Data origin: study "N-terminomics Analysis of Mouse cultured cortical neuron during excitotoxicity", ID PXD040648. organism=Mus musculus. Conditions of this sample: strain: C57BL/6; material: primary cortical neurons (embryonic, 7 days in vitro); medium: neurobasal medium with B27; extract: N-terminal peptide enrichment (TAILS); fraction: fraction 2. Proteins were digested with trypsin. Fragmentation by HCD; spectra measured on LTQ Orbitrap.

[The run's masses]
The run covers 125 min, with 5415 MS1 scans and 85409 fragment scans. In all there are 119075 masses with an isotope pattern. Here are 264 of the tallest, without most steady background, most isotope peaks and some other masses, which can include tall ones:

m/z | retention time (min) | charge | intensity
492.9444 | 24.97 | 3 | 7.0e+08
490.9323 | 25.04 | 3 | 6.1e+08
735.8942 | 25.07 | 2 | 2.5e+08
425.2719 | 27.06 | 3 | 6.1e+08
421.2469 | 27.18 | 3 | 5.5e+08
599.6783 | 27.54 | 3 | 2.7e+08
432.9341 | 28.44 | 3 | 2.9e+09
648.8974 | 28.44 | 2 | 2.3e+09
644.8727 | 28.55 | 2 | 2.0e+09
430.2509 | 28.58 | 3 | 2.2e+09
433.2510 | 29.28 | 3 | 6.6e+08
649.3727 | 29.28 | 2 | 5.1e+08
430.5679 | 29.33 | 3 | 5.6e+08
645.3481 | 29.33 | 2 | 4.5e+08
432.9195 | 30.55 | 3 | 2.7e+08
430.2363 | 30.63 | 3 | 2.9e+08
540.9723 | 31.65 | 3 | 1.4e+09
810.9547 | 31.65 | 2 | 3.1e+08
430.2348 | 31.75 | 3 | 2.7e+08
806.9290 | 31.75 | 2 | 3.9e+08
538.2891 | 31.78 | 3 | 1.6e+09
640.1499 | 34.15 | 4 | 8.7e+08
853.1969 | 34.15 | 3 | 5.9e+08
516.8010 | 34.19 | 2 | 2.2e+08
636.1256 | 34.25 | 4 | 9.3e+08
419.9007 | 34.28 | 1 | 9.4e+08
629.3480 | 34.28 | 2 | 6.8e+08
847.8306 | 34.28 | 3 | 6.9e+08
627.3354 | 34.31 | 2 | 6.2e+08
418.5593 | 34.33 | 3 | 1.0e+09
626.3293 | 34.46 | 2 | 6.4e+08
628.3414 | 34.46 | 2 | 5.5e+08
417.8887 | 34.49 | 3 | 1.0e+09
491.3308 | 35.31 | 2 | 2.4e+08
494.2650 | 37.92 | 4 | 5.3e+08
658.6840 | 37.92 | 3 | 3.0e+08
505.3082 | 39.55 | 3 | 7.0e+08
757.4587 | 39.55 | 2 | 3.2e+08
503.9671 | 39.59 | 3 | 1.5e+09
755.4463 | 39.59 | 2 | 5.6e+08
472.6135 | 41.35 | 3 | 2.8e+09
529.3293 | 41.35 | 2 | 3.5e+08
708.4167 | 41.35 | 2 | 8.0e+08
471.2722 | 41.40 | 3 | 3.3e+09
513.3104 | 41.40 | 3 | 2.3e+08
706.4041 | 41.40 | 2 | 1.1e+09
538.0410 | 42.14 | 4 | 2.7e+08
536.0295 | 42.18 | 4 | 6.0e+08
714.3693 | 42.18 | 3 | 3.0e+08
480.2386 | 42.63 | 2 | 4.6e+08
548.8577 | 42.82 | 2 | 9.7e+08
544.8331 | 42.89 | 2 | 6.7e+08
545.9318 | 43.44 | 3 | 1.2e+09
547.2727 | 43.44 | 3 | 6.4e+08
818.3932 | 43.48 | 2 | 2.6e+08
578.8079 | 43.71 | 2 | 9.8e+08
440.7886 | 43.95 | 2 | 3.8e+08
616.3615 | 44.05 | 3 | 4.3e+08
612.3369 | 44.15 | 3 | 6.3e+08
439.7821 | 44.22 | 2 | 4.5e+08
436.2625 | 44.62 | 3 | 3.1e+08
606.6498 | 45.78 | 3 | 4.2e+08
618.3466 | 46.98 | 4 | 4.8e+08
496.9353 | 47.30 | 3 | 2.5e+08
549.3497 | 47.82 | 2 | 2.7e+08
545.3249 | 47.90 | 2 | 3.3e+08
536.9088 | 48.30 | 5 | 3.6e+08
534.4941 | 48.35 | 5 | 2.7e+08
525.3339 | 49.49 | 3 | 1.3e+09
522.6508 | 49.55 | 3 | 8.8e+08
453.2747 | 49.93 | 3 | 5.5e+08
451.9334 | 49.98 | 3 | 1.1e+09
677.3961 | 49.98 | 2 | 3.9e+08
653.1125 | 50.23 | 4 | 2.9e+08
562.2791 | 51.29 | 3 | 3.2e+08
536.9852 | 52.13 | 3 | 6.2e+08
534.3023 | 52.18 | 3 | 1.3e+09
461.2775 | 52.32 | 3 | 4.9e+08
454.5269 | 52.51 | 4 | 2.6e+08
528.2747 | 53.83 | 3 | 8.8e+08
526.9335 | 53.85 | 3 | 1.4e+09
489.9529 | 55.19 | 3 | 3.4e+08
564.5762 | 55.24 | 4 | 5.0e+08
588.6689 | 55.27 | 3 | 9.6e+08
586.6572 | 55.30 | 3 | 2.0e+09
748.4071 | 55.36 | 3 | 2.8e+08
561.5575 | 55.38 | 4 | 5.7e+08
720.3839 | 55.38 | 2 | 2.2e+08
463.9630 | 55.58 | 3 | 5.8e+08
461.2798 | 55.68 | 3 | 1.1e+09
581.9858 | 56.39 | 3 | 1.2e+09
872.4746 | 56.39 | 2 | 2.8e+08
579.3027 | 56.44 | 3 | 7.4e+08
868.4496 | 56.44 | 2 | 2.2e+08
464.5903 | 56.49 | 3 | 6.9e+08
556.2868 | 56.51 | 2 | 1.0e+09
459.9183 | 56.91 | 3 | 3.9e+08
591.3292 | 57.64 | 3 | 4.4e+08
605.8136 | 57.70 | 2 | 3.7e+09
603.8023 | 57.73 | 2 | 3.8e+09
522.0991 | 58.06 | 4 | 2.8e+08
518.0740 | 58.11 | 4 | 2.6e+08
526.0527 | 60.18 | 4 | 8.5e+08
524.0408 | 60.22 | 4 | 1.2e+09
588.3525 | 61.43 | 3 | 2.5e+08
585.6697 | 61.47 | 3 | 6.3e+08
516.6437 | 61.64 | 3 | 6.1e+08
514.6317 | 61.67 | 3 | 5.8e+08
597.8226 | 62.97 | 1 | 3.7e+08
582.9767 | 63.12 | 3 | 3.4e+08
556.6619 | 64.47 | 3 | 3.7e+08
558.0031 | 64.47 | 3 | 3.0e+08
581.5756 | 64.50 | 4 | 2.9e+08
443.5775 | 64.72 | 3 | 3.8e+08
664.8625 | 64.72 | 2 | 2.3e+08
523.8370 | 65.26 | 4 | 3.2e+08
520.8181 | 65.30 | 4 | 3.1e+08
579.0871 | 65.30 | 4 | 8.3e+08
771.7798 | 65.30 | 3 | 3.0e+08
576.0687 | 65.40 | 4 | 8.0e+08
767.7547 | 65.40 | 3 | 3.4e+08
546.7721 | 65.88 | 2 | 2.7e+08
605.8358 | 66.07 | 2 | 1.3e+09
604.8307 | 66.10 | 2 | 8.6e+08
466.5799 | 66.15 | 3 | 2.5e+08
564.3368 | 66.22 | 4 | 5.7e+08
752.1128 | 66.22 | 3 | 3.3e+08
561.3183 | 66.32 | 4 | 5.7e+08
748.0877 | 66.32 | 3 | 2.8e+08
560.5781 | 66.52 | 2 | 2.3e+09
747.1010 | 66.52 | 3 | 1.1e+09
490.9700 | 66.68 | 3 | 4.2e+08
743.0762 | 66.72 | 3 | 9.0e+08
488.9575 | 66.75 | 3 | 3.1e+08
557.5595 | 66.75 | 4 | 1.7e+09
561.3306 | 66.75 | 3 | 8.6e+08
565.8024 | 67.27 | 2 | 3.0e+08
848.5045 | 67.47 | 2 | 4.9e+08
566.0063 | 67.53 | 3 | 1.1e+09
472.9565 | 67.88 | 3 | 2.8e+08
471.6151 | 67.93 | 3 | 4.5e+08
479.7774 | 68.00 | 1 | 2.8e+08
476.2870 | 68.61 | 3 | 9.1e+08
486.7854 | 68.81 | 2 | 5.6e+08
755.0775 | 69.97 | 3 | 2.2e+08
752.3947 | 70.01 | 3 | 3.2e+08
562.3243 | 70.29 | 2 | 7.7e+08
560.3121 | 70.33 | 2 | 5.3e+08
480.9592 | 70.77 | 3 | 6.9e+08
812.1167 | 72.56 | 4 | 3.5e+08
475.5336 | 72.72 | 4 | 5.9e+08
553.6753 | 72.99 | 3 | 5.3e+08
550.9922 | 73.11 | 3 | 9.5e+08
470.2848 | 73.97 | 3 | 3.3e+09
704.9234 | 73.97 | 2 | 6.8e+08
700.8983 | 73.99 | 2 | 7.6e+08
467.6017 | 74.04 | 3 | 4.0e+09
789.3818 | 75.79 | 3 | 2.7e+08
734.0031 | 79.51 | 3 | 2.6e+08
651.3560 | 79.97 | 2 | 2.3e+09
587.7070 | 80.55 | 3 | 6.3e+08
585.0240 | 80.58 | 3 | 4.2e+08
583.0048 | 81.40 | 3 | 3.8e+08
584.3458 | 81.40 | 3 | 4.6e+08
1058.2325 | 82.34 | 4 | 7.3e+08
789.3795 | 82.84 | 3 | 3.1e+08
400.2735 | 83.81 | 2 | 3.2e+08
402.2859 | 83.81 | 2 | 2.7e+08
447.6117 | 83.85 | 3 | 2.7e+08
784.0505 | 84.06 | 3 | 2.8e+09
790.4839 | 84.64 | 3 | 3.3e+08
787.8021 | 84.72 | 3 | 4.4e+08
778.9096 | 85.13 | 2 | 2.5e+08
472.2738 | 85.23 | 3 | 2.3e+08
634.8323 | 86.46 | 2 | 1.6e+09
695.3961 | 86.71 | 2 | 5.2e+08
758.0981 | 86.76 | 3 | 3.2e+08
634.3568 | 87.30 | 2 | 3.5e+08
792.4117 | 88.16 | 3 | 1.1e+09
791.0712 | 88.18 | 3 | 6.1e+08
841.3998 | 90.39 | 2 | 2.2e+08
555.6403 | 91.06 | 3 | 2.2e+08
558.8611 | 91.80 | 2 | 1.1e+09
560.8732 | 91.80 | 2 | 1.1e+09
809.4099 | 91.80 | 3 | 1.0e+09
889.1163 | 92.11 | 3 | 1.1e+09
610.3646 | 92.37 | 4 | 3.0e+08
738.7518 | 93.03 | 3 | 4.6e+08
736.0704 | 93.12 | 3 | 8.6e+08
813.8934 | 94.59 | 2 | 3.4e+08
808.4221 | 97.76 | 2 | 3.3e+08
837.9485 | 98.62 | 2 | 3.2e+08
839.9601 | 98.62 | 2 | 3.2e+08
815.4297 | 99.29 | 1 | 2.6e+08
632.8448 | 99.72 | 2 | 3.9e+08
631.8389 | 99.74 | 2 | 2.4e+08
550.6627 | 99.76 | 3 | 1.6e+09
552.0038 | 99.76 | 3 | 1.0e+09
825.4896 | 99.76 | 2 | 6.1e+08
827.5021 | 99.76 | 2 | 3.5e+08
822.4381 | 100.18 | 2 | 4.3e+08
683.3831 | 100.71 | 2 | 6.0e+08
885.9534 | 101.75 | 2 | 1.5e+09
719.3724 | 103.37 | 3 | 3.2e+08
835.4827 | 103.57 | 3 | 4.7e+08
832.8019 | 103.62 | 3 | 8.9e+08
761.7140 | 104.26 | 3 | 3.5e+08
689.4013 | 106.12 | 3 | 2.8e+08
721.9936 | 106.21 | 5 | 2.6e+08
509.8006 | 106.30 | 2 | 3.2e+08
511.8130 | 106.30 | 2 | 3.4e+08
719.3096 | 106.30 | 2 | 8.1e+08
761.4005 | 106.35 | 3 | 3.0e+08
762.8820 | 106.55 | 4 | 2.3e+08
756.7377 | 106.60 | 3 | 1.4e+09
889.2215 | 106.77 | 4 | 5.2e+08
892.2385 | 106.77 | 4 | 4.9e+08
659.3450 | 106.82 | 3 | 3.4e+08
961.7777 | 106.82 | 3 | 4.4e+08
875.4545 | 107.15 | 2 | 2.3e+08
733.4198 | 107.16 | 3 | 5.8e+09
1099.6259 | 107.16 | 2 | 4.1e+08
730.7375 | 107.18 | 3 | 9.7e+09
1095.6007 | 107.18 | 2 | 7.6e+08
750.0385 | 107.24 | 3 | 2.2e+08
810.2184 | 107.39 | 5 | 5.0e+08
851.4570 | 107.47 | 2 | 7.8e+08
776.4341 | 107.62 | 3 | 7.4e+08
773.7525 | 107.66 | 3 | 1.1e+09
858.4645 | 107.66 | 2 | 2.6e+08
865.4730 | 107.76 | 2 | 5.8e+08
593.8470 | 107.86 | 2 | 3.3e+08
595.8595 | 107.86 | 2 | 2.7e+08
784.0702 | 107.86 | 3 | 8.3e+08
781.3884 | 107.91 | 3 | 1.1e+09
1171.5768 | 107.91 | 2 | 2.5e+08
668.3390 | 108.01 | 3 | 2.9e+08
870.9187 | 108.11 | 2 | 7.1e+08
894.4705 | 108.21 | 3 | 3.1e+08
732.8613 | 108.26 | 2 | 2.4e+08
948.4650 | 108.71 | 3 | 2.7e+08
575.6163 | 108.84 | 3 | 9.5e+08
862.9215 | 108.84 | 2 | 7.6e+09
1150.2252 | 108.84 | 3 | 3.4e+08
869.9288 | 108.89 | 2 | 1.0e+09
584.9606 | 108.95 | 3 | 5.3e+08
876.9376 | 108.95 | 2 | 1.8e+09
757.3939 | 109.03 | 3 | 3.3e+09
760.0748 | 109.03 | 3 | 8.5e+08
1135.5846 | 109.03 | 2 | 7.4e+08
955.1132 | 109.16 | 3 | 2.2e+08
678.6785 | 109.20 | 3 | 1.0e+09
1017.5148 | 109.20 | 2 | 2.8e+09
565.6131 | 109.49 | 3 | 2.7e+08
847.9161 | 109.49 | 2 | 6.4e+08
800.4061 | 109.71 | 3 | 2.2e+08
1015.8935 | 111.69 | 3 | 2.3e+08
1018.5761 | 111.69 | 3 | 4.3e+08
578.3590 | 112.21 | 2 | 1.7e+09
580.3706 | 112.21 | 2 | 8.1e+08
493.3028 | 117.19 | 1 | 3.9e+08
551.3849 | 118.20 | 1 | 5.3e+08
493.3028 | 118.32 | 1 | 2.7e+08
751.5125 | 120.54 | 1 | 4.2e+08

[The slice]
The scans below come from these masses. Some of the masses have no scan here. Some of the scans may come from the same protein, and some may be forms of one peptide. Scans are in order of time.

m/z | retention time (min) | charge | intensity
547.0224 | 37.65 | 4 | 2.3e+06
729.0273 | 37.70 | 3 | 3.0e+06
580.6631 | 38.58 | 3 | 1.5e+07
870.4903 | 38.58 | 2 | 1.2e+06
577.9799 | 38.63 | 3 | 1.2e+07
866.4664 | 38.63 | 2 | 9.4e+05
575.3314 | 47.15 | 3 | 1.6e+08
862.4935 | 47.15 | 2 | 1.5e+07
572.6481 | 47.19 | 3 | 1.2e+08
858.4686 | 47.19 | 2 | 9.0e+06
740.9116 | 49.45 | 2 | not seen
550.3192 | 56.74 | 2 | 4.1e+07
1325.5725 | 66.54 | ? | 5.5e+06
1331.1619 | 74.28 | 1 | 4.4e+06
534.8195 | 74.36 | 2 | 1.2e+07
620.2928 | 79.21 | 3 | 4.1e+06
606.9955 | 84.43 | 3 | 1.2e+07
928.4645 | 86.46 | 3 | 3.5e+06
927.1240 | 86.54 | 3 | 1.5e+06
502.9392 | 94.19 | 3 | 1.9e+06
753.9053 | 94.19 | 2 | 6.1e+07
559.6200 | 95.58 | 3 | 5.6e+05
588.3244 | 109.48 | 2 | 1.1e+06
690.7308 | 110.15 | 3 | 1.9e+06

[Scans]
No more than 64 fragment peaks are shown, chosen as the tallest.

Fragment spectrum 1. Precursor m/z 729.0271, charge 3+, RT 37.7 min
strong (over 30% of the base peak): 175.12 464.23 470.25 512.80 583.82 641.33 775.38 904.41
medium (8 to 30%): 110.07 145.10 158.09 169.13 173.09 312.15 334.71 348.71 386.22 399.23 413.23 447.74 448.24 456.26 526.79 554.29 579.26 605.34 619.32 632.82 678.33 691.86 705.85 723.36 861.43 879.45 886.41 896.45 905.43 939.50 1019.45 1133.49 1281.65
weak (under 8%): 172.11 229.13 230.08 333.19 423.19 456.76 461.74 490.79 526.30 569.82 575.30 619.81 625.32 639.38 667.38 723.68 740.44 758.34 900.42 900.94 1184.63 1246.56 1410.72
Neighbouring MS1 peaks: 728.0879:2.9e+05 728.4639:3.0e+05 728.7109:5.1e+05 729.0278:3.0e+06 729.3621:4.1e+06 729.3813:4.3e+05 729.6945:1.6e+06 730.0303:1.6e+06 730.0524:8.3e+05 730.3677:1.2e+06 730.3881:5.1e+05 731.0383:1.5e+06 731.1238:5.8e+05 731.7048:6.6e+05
Assignments: 145.10 a2, 158.09 y1-NH3, 173.09 b2, 175.12 y1, 229.13 y2-NH3, 230.08 internal ND, 312.15 internal PVD, 333.19 y3, 348.71 b7^2, 386.22 b4, 413.23 b8^2, 461.74 b9-NH3^2, 464.23 y4, 470.25 b9^2, 526.79 b10^2, 554.29 internal PGK(me2)EN, 575.30 b11-NH3^2, 579.26 y5, 583.82 b11^2, 632.82 b12-NH3^2, 641.33 b12^2, 667.38 internal PGK(me2)ENI, 678.33 y6, 705.85 b13^2, 723.36 parent-NH3^3, 758.34 y7-NH3, 775.38 y7, 861.43 b16^2, 886.41 y8-H2O, 900.42 y16^2, 904.41 y8, 939.50 b9, 1019.45 y9, 1133.49 y10, 1246.56 y11, 1281.65 b12, 1410.72 b13
Sequence: TAGRPGK(me2)ENINDEPVDMSAR
Posterior probability: 85%
Also possible: none of these (prob. 15%)

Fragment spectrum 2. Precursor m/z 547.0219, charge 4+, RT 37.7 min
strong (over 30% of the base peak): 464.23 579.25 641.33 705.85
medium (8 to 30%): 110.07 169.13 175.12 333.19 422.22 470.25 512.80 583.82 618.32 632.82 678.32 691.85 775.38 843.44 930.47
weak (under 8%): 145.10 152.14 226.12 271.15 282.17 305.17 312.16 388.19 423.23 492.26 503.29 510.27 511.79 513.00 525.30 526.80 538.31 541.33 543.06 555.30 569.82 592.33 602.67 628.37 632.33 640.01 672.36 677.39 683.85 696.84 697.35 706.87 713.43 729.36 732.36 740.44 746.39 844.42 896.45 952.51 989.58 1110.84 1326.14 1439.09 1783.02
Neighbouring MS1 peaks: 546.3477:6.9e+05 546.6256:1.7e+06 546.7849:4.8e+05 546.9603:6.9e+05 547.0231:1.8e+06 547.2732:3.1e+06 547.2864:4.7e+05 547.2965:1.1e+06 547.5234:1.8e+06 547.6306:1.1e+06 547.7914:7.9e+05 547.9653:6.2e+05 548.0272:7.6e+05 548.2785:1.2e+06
Same neutral mass as scan 1, in a different charge state and at about the same time. Recurring here: that scan's b12^2, b13^2, y1, y3, y4, y5, y6 and y7.
Assignments: 145.10 a2, 175.12 y1, 312.16 internal PVD, 333.19 y3, 388.19 y7^2, 464.23 y4, 470.25 b9^2, 526.80 b10^2, 579.25 y5, 583.82 b11^2, 632.33 b12-H2O^2, 632.82 b12-NH3^2, 641.33 b12^2, 678.32 y6, 696.84 b13-H2O^2, 697.35 b13-NH3^2, 705.85 b13^2, 775.38 y7
Sequence: TAGRPGK(me2)ENINDEPVDMSAR
Posterior probability: 85%
Also possible: none of these (prob. 15%)

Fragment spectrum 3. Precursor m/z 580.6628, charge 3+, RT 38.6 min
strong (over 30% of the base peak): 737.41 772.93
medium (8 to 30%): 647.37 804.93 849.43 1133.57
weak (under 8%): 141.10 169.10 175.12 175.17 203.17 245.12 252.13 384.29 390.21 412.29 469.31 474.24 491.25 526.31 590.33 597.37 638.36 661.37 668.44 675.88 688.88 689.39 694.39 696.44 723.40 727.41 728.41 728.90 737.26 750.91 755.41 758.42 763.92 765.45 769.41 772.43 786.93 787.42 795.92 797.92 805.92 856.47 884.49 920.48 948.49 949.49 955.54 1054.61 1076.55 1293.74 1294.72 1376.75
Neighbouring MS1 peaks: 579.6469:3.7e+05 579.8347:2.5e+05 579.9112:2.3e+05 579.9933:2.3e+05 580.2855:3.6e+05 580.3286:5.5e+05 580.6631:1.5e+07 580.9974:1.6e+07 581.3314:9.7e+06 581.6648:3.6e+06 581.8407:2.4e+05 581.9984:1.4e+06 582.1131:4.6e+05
Assignments: 175.12 y1, 175.17 a2, 203.17 b2, 245.12 y2-NH3, 390.21 y4, 474.24 y5-NH3, 491.25 y5, 590.33 y6, 638.36 y12-H2O^2, 647.37 y12^2, 689.39 y7, 737.41 y14-CH4SO^2, 769.41 y14^2, 772.93 y15-CH4SO^2, 795.92 y15-H2O^2, 804.93 y15^2, 849.43 y8, 948.49 y9, 1076.55 y10, 1133.57 y11, 1293.74 y12
Sequence: (me2+4)-VAPM(ox)K(me2+4)GQVC(cam)VVTGASR
Posterior probability: 90%

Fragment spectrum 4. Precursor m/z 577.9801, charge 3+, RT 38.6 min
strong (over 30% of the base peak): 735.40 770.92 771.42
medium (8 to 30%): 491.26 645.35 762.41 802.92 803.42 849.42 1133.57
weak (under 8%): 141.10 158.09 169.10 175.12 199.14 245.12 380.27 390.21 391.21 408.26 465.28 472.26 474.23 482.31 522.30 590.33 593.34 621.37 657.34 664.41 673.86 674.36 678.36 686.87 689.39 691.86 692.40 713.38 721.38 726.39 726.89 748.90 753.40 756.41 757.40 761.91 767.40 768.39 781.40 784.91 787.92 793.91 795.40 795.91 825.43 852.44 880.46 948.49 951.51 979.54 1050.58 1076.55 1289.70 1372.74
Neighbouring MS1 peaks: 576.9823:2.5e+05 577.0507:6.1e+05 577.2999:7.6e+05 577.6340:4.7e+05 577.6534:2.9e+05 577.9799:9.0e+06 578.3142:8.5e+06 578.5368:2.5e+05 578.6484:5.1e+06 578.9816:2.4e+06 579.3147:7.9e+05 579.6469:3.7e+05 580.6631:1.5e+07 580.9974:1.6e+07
Against scan 3, this peptide measures about 8.05 Da lighter. The peaks in common include scan 3's y4, y5, y6, y7, y8, y9, y10 and y11.
Assignments: 158.09 y1-NH3, 175.12 y1, 199.14 b2, 245.12 y2-NH3, 390.21 y4, 472.26 internal APM(ox)K(me2), 474.23 y5-NH3, 491.26 y5, 590.33 y6, 645.35 y12^2, 689.39 y7, 691.86 b13-NH3^2, 726.89 b14-H2O^2, 735.40 y14-CH4SO^2, 767.40 y14^2, 770.92 y15-CH4SO^2, 771.42 y15-CH4SO^2 iso1, 793.91 y15-H2O^2, 802.92 y15^2, 803.42 y15^2 iso1, 849.42 y8, 948.49 y9, 979.54 b9-CH4SO, 1076.55 y10, 1133.57 y11, 1289.70 y12, 1372.74 y13-CH4SO
Sequence: (me2)-VAPM(ox)K(me2)GQVC(cam)VVTGASR
Posterior probability: 90%

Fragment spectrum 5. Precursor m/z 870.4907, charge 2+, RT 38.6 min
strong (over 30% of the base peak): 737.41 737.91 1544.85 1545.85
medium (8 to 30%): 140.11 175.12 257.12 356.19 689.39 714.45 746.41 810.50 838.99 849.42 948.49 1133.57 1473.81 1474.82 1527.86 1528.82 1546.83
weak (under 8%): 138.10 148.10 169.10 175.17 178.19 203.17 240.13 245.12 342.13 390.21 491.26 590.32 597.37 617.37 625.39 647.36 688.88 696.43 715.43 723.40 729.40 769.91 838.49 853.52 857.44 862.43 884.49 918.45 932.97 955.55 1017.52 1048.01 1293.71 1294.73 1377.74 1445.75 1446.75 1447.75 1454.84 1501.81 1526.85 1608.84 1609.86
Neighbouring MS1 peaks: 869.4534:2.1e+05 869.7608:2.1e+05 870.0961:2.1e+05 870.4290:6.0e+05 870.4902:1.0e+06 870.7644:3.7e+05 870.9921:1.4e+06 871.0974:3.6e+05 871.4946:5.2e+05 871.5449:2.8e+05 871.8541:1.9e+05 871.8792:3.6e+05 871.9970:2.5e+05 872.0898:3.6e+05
The same neutral mass as scan 3, in a different charge state and at about the same time. Shared peaks include that scan's y5, y6, y7, y8, y9, y11, y12 and y12^2.
Assignments: 175.12 y1, 175.17 a2, 203.17 b2, 245.12 y2-NH3, 390.21 y4, 491.26 y5, 590.32 y6, 647.36 y12^2, 689.39 y7, 838.49 parent-CH4SO^2, 849.42 y8, 948.49 y9, 1133.57 y11, 1293.71 y12, 1473.81 y14-CH4SO, 1474.82 y14-CH4SO iso1, 1608.84 y15
Sequence: (me2+4)-VAPM(ox)K(me2+4)GQVC(cam)VVTGASR
Posterior probability: 90%

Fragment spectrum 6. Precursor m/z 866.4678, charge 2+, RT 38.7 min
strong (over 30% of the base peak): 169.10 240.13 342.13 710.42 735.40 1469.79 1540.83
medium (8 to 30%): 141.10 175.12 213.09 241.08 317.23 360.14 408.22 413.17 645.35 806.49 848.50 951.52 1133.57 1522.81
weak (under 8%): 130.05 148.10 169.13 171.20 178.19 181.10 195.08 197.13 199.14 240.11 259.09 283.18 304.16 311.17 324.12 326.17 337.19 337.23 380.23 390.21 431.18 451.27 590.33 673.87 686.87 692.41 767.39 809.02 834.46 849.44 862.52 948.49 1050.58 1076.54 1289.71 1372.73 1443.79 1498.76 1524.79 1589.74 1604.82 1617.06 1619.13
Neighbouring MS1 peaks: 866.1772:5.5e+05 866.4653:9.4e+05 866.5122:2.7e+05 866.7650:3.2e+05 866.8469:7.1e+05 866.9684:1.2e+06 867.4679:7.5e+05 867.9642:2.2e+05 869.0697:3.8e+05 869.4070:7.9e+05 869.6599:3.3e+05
Assignments: 175.12 y1, 199.14 b2, 390.21 y4, 590.33 y6, 645.35 y12^2, 735.40 y14-CH4SO^2, 767.39 y14^2, 849.44 y8, 948.49 y9, 1076.54 y10, 1133.57 y11, 1289.71 y12, 1372.73 y13-CH4SO, 1469.79 y14-CH4SO, 1540.83 y15-CH4SO, 1604.82 y15
Sequence: (me2)-VAPM(ox)K(me2)GQVC(cam)VVTGASR
Posterior probability: 40%
Also possible: none of these (prob. 60%)

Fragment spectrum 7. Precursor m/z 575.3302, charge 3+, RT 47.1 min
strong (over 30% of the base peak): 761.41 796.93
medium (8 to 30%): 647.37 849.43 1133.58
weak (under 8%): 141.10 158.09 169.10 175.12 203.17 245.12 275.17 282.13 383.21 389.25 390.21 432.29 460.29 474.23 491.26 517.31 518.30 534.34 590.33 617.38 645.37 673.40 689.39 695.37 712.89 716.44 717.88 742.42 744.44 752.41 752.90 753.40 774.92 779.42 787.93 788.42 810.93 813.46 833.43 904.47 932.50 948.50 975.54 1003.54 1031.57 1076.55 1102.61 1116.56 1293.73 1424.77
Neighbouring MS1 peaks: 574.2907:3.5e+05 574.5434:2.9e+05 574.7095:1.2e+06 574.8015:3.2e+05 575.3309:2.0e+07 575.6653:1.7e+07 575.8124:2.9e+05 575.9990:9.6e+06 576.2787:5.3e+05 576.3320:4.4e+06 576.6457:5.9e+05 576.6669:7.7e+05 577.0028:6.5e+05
Relative to scan 3, this peptide measures about 16.00 Da lighter. Shared peaks include that scan's y6, y7, y8, y9, y10, y11, y12 and y12^2. Moved by the same mass, divided by the ion's charge: scan 3's y14^2 to 761.41, y15^2 to 796.93.
Assignments: 141.10 internal AP-CO, 158.09 y1-NH3, 169.10 internal AP, 175.12 y1, 203.17 b2, 245.12 y2-NH3, 389.25 internal PMK(me2+4), 390.21 y4, 460.29 internal APMK(me2+4), 474.23 y5-NH3, 491.26 y5, 518.30 b9^2, 590.33 y6, 647.37 y12^2, 673.40 internal PMK(me2+4)GQV, 689.39 y7, 712.89 y13^2, 752.41 y14-H2O^2, 752.90 y14-NH3^2, 761.41 y14^2, 787.93 y15-H2O^2, 788.42 y15-NH3^2, 796.93 y15^2, 849.43 y8, 948.50 y9, 1076.55 y10, 1116.56 y11-NH3, 1133.58 y11, 1293.73 y12, 1424.77 y13
Sequence: (me2+4)-VAPMK(me2+4)GQVC(cam)VVTGASR
Posterior probability: 90%

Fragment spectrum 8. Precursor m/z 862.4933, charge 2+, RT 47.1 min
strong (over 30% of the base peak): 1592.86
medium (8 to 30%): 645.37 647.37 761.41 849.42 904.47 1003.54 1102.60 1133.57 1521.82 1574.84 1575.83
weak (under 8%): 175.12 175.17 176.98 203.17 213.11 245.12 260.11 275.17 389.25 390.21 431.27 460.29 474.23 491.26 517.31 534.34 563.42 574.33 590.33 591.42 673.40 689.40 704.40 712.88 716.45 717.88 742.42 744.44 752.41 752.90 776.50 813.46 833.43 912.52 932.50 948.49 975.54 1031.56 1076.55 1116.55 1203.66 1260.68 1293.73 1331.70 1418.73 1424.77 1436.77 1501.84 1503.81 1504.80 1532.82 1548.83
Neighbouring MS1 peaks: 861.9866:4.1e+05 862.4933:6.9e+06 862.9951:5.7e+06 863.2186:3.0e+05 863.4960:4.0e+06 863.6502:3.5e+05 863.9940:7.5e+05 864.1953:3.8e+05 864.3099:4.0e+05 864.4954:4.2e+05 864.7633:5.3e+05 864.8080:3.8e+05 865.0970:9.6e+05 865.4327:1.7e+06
The same neutral mass as scan 7, at another charge and at about the same time. Shared peaks include that scan's y9, y10, y11, y12, y12^2, y13, y13^2 and y14^2.
Assignments: 175.12 y1, 175.17 a2, 203.17 b2, 245.12 y2-NH3, 260.11 internal VC(cam), 389.25 internal PMK(me2+4), 390.21 y4, 431.27 b4, 460.29 internal APMK(me2+4), 474.23 y5-NH3, 491.26 y5, 563.42 a5, 574.33 internal PMK(me2+4)GQ, 590.33 y6, 591.42 b5, 647.37 y12^2, 673.40 internal PMK(me2+4)GQV, 689.40 y7, 712.88 y13^2, 752.41 y14-H2O^2, 752.90 y14-NH3^2, 761.41 y14^2, 776.50 b7, 849.42 y8, 948.49 y9, 1076.55 y10, 1116.55 y11-NH3, 1133.57 y11, 1293.73 y12, 1424.77 y13, 1503.81 y14-H2O, 1504.80 y14-NH3, 1521.82 y14, 1574.84 y15-H2O, 1575.83 y15-NH3, 1592.86 y15
Sequence: (me2+4)-VAPMK(me2+4)GQVC(cam)VVTGASR
Posterior probability: 90%

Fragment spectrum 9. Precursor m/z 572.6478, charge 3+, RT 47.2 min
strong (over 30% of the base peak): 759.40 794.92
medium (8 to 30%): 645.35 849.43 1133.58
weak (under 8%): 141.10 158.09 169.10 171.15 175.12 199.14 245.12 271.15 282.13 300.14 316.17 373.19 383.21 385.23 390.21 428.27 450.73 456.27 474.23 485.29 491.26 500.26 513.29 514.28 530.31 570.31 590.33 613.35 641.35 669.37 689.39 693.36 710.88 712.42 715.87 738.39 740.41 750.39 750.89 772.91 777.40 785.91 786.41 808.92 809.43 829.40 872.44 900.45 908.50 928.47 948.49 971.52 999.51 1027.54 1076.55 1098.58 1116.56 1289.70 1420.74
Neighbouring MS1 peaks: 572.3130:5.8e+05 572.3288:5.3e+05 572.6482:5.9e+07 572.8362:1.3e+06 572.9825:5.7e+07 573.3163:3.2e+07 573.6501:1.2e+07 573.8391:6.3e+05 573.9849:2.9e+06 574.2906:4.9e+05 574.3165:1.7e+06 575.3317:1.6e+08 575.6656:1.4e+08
Compared with scan 4, the neutral mass is about 16.00 Da lighter. Shared peaks include scan 4's y6, y7, y8, y9, y10, y11, y12 and y12^2. Shifted by that mass, divided by the ion's charge: scan 4's y14^2 to 759.40, y15^2 to 794.92.
Assignments: 141.10 internal AP-CO, 158.09 y1-NH3, 169.10 internal AP, 171.15 a2, 175.12 y1, 199.14 b2, 245.12 y2-NH3, 300.14 internal APM, 316.17 y3-NH3, 373.19 y4-NH3, 385.23 internal PMK(me2), 390.21 y4, 456.27 internal APMK(me2), 474.23 y5-NH3, 491.26 y5, 514.28 b9^2, 570.31 internal PMK(me2)GQ, 590.33 y6, 645.35 y12^2, 669.37 internal PMK(me2)GQV, 689.39 y7, 710.88 y13^2, 750.39 y14-H2O^2, 750.89 y14-NH3^2, 759.40 y14^2, 785.91 y15-H2O^2, 786.41 y15-NH3^2, 794.92 y15^2, 849.43 y8, 948.49 y9, 1027.54 b9, 1076.55 y10, 1133.58 y11, 1289.70 y12, 1420.74 y13
Sequence: (me2)-VAPMK(me2)GQVC(cam)VVTGASR
Posterior probability: 90%

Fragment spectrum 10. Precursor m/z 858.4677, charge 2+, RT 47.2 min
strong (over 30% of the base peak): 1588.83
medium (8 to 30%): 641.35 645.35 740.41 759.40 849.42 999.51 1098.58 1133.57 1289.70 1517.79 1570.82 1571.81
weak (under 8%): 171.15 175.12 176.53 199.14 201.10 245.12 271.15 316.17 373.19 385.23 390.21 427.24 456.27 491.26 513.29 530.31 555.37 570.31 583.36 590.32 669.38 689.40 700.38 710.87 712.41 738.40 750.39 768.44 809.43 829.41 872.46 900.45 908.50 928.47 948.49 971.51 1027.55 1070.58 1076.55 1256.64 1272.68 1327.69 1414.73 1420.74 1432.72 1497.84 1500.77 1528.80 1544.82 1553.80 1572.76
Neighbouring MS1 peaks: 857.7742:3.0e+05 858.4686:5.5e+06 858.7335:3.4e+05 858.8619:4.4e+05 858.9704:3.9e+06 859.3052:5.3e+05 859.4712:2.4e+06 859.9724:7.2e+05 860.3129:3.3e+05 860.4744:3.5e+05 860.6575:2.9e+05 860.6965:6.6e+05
The same neutral mass as scan 9, in a different charge state and at about the same time. The peaks in common include that scan's y9, y10, y11, y12, y12^2, y13, y13^2 and y14^2.
Assignments: 171.15 a2, 175.12 y1, 199.14 b2, 245.12 y2-NH3, 385.23 internal PMK(me2), 390.21 y4, 427.24 b4, 491.26 y5, 555.37 a5, 570.31 internal PMK(me2)GQ, 583.36 b5, 590.32 y6, 645.35 y12^2, 669.38 internal PMK(me2)GQV, 689.40 y7, 710.87 y13^2, 750.39 y14-H2O^2, 759.40 y14^2, 768.44 b7, 849.42 y8, 948.49 y9, 1027.55 b9, 1076.55 y10, 1133.57 y11, 1272.68 y12-NH3, 1289.70 y12, 1420.74 y13, 1500.77 y14-NH3, 1517.79 y14, 1570.82 y15-H2O, 1571.81 y15-NH3, 1588.83 y15
Sequence: (me2)-VAPMK(me2)GQVC(cam)VVTGASR
Posterior probability: 90%

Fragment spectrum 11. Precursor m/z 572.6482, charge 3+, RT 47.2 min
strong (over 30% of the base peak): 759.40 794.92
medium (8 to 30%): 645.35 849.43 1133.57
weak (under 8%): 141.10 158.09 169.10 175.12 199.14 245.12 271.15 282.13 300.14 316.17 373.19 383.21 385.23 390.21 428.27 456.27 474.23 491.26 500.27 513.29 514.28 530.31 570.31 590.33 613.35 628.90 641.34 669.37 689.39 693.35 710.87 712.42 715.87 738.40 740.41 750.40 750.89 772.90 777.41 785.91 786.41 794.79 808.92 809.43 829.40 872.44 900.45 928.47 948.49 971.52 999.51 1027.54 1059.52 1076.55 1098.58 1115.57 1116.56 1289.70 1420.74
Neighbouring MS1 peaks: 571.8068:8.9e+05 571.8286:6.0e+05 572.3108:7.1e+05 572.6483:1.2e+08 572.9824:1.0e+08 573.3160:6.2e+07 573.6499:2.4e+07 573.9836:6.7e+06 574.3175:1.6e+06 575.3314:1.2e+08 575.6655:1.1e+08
The same precursor as scan 9 and at about the same time. Shared peaks include scan 9's y10, y11, y12, y12^2, y13, y13^2, y14^2 and y15^2.
Assignments: 141.10 internal AP-CO, 158.09 y1-NH3, 169.10 internal AP, 175.12 y1, 199.14 b2, 245.12 y2-NH3, 300.14 internal APM, 316.17 y3-NH3, 373.19 y4-NH3, 385.23 internal PMK(me2), 390.21 y4, 456.27 internal APMK(me2), 474.23 y5-NH3, 491.26 y5, 514.28 b9^2, 570.31 internal PMK(me2)GQ, 590.33 y6, 613.35 b11^2, 645.35 y12^2, 669.37 internal PMK(me2)GQV, 689.39 y7, 710.87 y13^2, 750.40 y14-H2O^2, 750.89 y14-NH3^2, 759.40 y14^2, 785.91 y15-H2O^2, 786.41 y15-NH3^2, 794.92 y15^2, 849.43 y8, 948.49 y9, 1027.54 b9, 1059.52 y10-NH3, 1076.55 y10, 1115.57 y11-H2O, 1116.56 y11-NH3, 1133.57 y11, 1289.70 y12, 1420.74 y13
Sequence: (me2)-VAPMK(me2)GQVC(cam)VVTGASR
Posterior probability: 90%

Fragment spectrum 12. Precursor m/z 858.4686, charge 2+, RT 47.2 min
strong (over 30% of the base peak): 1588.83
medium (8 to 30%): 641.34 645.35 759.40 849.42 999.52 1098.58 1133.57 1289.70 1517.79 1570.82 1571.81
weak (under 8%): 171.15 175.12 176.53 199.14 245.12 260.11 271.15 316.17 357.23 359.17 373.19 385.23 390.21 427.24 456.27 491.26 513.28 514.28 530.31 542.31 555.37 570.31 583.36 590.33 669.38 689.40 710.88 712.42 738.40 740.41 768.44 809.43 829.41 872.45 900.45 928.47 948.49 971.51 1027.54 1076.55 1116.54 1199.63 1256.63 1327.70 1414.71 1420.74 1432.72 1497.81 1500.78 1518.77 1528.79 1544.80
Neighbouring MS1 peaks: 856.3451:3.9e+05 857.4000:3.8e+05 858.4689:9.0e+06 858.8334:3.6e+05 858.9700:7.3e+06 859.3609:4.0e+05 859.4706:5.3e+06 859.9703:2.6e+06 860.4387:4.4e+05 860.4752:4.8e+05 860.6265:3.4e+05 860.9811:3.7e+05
Same neutral mass as scan 11, at another charge and at about the same time. Shared peaks include that scan's y9, y10, y11, y12, y12^2, y13, y13^2 and y14^2.
Assignments: 171.15 a2, 175.12 y1, 199.14 b2, 245.12 y2-NH3, 260.11 internal VC(cam), 359.17 internal VC(cam)V, 373.19 y4-NH3, 385.23 internal PMK(me2), 390.21 y4, 427.24 b4, 491.26 y5, 514.28 b9^2, 555.37 a5, 570.31 internal PMK(me2)GQ, 583.36 b5, 590.33 y6, 645.35 y12^2, 669.38 internal PMK(me2)GQV, 689.40 y7, 710.88 y13^2, 759.40 y14^2, 768.44 b7, 849.42 y8, 948.49 y9, 1027.54 b9, 1076.55 y10, 1116.54 y11-NH3, 1133.57 y11, 1289.70 y12, 1420.74 y13, 1500.78 y14-NH3, 1517.79 y14, 1570.82 y15-H2O, 1571.81 y15-NH3, 1588.83 y15
Sequence: (me2)-VAPMK(me2)GQVC(cam)VVTGASR
Posterior probability: 90%

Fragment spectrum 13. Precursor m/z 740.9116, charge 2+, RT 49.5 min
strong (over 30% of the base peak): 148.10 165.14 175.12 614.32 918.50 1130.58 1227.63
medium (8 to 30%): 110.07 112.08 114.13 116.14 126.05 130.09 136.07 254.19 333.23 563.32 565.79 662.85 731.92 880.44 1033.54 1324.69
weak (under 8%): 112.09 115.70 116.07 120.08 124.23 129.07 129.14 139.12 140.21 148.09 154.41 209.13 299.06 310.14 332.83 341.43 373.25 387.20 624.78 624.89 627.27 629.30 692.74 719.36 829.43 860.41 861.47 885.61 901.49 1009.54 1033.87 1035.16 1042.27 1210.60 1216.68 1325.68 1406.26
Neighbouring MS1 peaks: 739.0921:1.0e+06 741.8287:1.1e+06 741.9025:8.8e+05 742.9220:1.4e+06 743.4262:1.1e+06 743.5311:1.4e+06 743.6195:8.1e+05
Assignments: 112.09 R-NH3 immonium, 129.14 a1, 136.07 Y immonium, 175.12 y1, 254.19 b2, 310.14 internal PPD, 333.23 b3-H2O, 373.25 y3, 563.32 b5, 565.79 y10^2, 614.32 y11^2, 627.27 internal PPDGPY, 629.30 internal PDGPYV, 662.85 y12^2, 731.92 parent-H2O^2, 861.47 y7, 880.44 b8, 901.49 y8-NH3, 918.50 y8, 1033.54 y9, 1130.58 y10, 1210.60 y11-NH3, 1227.63 y11, 1324.69 y12
Sequence: K(me2)PPPDGPYVEVVR
Posterior probability: 85%
Also possible: none of these (prob. 15%)

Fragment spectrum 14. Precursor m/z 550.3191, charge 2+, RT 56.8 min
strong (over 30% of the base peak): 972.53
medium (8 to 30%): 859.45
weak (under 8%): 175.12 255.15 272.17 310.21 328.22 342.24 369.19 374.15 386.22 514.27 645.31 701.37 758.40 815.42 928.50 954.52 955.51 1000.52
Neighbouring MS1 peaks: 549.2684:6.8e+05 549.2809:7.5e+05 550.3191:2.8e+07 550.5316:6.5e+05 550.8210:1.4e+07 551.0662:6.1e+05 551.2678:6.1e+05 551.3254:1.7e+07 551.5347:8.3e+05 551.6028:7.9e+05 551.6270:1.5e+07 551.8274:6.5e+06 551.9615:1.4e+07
Assignments: 175.12 y1, 255.15 y2-NH3, 272.17 y2, 310.21 internal ITI-H2O, 328.22 internal ITI, 342.24 b3, 369.19 y3-NH3, 374.15 internal MQN, 386.22 y3, 514.27 y4, 645.31 y5, 758.40 y6, 859.45 y7, 954.52 y8-H2O, 955.51 y8-NH3, 972.53 y8
Sequence: (me2)-VITIMQNPR
Posterior probability: 90%

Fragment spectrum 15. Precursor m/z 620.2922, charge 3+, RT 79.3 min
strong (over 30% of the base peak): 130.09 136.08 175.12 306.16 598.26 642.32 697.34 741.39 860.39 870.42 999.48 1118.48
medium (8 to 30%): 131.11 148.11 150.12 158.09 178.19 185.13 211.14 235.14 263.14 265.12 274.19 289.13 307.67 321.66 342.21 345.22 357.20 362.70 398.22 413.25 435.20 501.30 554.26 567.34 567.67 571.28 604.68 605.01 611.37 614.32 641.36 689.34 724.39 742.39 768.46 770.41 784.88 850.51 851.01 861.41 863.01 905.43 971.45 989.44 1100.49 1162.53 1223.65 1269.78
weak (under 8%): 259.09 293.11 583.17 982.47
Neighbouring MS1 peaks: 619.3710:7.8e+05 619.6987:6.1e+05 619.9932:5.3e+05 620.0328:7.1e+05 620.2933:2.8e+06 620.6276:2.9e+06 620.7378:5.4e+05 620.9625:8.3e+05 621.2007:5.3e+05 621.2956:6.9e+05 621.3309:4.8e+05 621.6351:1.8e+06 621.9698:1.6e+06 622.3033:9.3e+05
Assignments: 136.08 Y immonium, 158.09 y1-NH3, 175.12 y1, 235.14 internal YV-CO, 259.09 internal EE, 263.14 internal YV, 265.12 internal EY-CO, 289.13 y2-NH3, 293.11 internal EY, 306.16 y2, 321.66 b6^2, 342.21 internal AK(me2)N, 413.25 internal AK(me2)NA, 435.20 y3, 554.26 b5-NH3, 571.28 b5, 598.26 y4, 614.32 a6, 642.32 b6, 697.34 y5, 741.39 b7, 860.39 y6, 870.42 b8, 989.44 y7, 999.48 b9, 1118.48 y8, 1162.53 b10
Sequence: NDAK(me2)NAVEEYVYEMR
Posterior probability: 85%
Also possible: none of these (prob. 15%)

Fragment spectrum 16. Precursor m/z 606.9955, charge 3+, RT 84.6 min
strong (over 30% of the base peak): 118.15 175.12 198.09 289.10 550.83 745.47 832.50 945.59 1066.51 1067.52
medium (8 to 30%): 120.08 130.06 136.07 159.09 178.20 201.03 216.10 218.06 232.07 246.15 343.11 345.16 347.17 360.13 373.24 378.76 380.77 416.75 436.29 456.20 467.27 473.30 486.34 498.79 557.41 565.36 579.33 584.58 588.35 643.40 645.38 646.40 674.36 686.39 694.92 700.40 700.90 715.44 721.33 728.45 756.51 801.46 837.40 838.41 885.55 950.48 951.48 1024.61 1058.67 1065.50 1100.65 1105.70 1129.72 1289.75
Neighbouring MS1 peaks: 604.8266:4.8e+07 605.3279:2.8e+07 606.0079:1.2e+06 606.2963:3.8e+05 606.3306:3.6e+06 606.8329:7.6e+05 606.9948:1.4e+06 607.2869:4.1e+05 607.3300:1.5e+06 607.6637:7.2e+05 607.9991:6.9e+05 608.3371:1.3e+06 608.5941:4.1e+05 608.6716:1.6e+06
Assignments: 120.08 F immonium, 175.12 y1, 218.06 b2, 289.10 b3, 345.16 internal C(cam)AL, 360.13 internal QC(cam)A, 373.24 y6^2, 416.75 y7^2, 473.30 y8^2, 565.36 y10^2, 645.38 y11^2, 700.40 y12-H2O^2, 700.90 y12-NH3^2, 728.45 y6-NH3, 745.47 y6, 801.46 y14^2, 832.50 y7, 945.59 y8, 1058.67 y9, 1129.72 y10, 1289.75 y11
Sequence: GC(cam)ALQC(cam)AILSPAFK(me2)VR
Posterior probability: 85%
Also possible: none of these (prob. 15%)

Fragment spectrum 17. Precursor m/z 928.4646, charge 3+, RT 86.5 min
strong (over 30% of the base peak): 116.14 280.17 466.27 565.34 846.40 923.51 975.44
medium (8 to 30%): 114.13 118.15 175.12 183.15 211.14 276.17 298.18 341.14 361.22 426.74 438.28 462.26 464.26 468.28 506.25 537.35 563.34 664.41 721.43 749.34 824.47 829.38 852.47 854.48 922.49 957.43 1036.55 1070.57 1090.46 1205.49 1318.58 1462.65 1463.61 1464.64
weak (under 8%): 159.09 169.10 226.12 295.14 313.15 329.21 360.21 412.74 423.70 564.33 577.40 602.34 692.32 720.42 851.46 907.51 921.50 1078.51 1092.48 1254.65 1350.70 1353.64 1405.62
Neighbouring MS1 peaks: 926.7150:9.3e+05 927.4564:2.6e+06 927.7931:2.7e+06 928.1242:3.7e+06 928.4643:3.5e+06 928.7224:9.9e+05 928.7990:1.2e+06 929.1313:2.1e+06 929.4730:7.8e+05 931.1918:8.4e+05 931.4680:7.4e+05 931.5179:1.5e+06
Assignments: 118.15 a1, 175.12 y1, 276.17 y2, 280.17 internal PLS-H2O, 298.18 internal PLS, 341.14 internal EPGG, 423.70 y8^2, 468.28 b4, 506.25 y4, 692.32 y6, 749.34 y7, 829.38 y8-NH3, 846.40 y8, 854.48 b8, 907.51 b9-H2O, 957.43 y9-H2O, 975.44 y9, 1090.46 y10, 1205.49 y11, 1318.58 y12, 1405.62 y13, 1462.65 y14
Sequence: (me2+4)-LGQHVVGMAPLSVGSLDDEPGGETETR
Posterior probability: 90%

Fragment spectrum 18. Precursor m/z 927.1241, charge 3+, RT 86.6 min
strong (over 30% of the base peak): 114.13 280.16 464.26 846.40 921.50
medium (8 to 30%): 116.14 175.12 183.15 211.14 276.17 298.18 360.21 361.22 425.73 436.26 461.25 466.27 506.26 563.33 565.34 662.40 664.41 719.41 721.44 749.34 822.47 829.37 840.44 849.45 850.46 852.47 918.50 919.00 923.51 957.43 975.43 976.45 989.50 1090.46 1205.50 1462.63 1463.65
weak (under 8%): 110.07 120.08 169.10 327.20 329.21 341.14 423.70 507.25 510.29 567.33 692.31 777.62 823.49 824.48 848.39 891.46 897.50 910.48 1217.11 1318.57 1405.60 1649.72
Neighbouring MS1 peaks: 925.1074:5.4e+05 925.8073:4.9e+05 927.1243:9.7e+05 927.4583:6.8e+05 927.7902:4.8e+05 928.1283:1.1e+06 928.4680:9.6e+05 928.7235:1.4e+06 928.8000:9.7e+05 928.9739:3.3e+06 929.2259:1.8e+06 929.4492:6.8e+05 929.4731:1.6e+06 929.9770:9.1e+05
Relative to scan 17, the neutral mass is about 4.02 Da lighter. Recurring here: scan 17's y8, y8^2, y9, y10, y11, y12, y13 and y14. Moved by the same mass: that scan's b4 to 464.26, b8 to 850.46.
Assignments: 110.07 H immonium, 114.13 a1, 169.10 internal AP, 175.12 y1, 183.15 internal PL-CO, 211.14 internal PL, 276.17 y2, 280.16 internal PLS-H2O, 298.18 internal PLS, 327.20 b3, 341.14 internal EPGG, 360.21 b7^2, 423.70 y8^2, 425.73 b8^2, 436.26 a4, 461.25 b9^2, 464.26 b4, 506.26 y4, 563.33 b5, 662.40 b6, 692.31 y6, 719.41 b7, 749.34 y7, 829.37 y8-NH3, 846.40 y8, 850.46 b8, 921.50 b9, 957.43 y9-H2O, 975.43 y9, 1090.46 y10, 1205.50 y11, 1318.57 y12, 1405.60 y13, 1462.63 y14
Sequence: (me2)-LGQHVVGMAPLSVGSLDDEPGGETETR
Posterior probability: 90%

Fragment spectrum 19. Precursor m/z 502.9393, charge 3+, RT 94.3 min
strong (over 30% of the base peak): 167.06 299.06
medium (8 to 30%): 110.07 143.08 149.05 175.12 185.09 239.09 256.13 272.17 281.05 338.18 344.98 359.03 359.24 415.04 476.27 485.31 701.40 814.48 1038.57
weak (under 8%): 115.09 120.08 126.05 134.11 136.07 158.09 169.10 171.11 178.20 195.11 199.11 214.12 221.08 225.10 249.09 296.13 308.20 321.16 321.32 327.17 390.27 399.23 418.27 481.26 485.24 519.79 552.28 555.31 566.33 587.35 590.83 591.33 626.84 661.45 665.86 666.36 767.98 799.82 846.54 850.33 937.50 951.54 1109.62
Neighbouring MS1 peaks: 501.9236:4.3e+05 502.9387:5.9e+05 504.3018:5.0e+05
Assignments: 110.07 H immonium, 158.09 y1-NH3, 175.12 y1, 185.09 b2, 214.12 internal AAA, 256.13 b3, 296.13 internal ASH, 327.17 b4, 338.18 internal SHL, 359.24 y3, 399.23 y7-NH3^2, 476.27 y8^2, 519.79 y9^2, 555.31 y10^2, 587.35 y5, 590.83 y11^2, 591.33 y11^2 iso1, 701.40 y6, 814.48 y7, 951.54 y8, 1038.57 y9, 1109.62 y10
Sequence: (ac)-AAAAAASHLNLDALR
Posterior probability: 99%

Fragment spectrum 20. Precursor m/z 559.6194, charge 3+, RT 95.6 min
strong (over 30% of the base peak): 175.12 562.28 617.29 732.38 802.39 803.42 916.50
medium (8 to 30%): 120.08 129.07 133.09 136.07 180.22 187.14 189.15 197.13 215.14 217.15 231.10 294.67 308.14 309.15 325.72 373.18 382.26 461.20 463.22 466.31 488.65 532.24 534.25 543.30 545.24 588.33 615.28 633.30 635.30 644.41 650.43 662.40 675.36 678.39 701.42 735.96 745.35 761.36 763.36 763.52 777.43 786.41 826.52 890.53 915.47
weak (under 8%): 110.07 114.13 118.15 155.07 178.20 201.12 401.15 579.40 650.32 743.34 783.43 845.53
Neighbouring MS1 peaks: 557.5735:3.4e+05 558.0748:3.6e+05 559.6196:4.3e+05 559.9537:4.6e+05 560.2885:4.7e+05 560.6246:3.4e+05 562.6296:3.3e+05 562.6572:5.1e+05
Assignments: 129.07 internal AG, 175.12 y1, 187.14 a2, 197.13 b2-H2O, 215.14 b2, 461.20 b4, 532.24 b5, 545.24 y4-NH3, 562.28 y4, 615.28 b6-H2O, 633.30 b6, 675.36 y5, 732.38 y6, 743.34 b7-H2O, 761.36 b7, 786.41 y7-NH3, 803.42 y7, 916.50 y8
Sequence: (me2)-SVMDATQIAGLNC(cam)LR
Posterior probability: 90%

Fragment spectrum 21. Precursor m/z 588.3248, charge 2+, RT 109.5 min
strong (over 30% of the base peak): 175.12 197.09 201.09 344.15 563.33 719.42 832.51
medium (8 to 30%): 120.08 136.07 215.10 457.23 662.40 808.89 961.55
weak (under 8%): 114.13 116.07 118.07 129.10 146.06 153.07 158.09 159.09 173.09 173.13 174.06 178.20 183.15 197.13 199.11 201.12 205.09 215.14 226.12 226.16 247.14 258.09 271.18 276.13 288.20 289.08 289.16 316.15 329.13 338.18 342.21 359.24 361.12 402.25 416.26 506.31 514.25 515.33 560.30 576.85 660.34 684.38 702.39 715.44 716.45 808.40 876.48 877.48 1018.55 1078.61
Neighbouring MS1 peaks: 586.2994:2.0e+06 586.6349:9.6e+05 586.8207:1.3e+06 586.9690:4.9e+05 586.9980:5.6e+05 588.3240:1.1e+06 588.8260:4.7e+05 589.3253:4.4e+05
Assignments: 116.07 a1, 120.08 F immonium, 158.09 y1-NH3, 173.09 internal AE-CO, 175.12 y1, 197.09 b2-H2O, 201.09 internal AE, 215.10 b2, 271.18 y2-NH3, 288.20 y2, 316.15 a3, 342.21 y3-NH3, 344.15 b3, 359.24 y3, 457.23 b4, 506.31 y4, 514.25 b5, 563.33 y5, 662.40 y6, 702.39 y7-NH3, 719.42 y7, 832.51 y8, 961.55 y9
Sequence: (ac)-TAELGVGFALR
Posterior probability: 99%

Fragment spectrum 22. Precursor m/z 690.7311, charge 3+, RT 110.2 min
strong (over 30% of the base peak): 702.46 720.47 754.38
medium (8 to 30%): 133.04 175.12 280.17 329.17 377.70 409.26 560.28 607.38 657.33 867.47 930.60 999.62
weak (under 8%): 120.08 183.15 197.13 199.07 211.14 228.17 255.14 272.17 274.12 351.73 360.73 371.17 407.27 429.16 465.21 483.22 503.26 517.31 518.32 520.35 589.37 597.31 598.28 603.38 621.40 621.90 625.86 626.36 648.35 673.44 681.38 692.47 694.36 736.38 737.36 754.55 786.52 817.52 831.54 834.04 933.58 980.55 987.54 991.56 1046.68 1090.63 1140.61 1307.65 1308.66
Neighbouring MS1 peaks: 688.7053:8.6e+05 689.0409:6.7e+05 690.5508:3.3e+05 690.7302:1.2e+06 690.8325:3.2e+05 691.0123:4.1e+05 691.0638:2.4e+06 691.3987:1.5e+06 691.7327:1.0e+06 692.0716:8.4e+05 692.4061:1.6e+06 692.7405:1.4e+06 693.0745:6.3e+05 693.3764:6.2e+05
Assignments: 133.04 C(cam) immonium, 175.12 y1, 183.15 internal PL-CO, 197.13 b2, 211.14 internal PL, 255.14 y2-NH3, 272.17 y2, 274.12 internal LC(cam), 329.17 y7^2, 371.17 internal PLC(cam), 377.70 y8^2, 407.27 b4, 483.22 internal PPGSGS, 503.26 y5, 520.35 b5, 560.28 y6, 589.37 b6-H2O, 607.38 b6, 657.33 y7, 692.47 a7, 702.46 b7-H2O, 720.47 b7, 736.38 y8-H2O, 737.36 y8-NH3, 754.38 y8, 817.52 b8, 867.47 y9, 930.60 b9, 980.55 y10, 1090.63 b10
Sequence: (me2)-APPLLSLPLC(cam)ILPPGSGSPR
Posterior probability: 90%

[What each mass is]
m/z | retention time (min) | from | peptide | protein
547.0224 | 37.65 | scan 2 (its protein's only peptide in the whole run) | TAGRPGK(me2)ENINDEPVDMSAR | Gatad2b (rests on one peptide)
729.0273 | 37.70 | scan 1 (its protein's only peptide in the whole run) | TAGRPGK(me2)ENINDEPVDMSAR | Gatad2b (rests on one peptide)
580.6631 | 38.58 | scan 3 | (me2+4)-VAPM(ox)K(me2+4)GQVC(cam)VVTGASR | Dhrs1
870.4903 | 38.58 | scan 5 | (me2+4)-VAPM(ox)K(me2+4)GQVC(cam)VVTGASR | Dhrs1
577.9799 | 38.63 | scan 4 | (me2)-VAPM(ox)K(me2)GQVC(cam)VVTGASR | Dhrs1
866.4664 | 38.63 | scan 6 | (me2)-VAPM(ox)K(me2)GQVC(cam)VVTGASR (only a guess) | Dhrs1, if the peptide is right
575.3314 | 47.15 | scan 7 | (me2+4)-VAPMK(me2+4)GQVC(cam)VVTGASR | Dhrs1
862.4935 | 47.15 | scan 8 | (me2+4)-VAPMK(me2+4)GQVC(cam)VVTGASR | Dhrs1
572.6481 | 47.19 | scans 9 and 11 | (me2)-VAPMK(me2)GQVC(cam)VVTGASR | Dhrs1
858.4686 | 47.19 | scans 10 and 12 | (me2)-VAPMK(me2)GQVC(cam)VVTGASR | Dhrs1
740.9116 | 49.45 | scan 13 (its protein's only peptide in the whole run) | K(me2)PPPDGPYVEVVR | Gsta4 (rests on one peptide)
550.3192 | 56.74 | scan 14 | (me2)-VITIMQNPR | Rps18
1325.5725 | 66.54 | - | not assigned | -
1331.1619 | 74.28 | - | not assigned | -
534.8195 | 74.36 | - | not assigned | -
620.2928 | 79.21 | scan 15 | NDAK(me2)NAVEEYVYEMR | Hspa4
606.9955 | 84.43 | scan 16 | GC(cam)ALQC(cam)AILSPAFK(me2)VR | Hspa4 (or a close relative)
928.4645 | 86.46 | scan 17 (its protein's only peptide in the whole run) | (me2+4)-LGQHVVGMAPLSVGSLDDEPGGETETR | Tsfm (rests on one peptide)
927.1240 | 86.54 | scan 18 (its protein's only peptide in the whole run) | (me2)-LGQHVVGMAPLSVGSLDDEPGGETETR | Tsfm (rests on one peptide)
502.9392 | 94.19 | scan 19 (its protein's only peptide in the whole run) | (ac)-AAAAAASHLNLDALR | Trim32 (rests on one peptide)
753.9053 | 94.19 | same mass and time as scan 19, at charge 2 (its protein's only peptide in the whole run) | (ac)-AAAAAASHLNLDALR | Trim32 (rests on one peptide)
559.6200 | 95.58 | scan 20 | (me2)-SVMDATQIAGLNC(cam)LR | Hspa4
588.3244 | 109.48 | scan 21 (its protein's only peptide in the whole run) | (ac)-TAELGVGFALR | Plpbp (rests on one peptide)
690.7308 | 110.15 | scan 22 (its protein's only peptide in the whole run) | (me2)-APPLLSLPLC(cam)ILPPGSGSPR | Paxx (rests on one peptide)

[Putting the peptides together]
- Scans 15, 16 and 20: 3 peptides of Heat shock 70 kDa protein 4 (Hspa4, Q61316). These scans cover residues 155-169, 375-390 and 616-630 of its 841 residues. 1 of the peptides could also come from a close relative.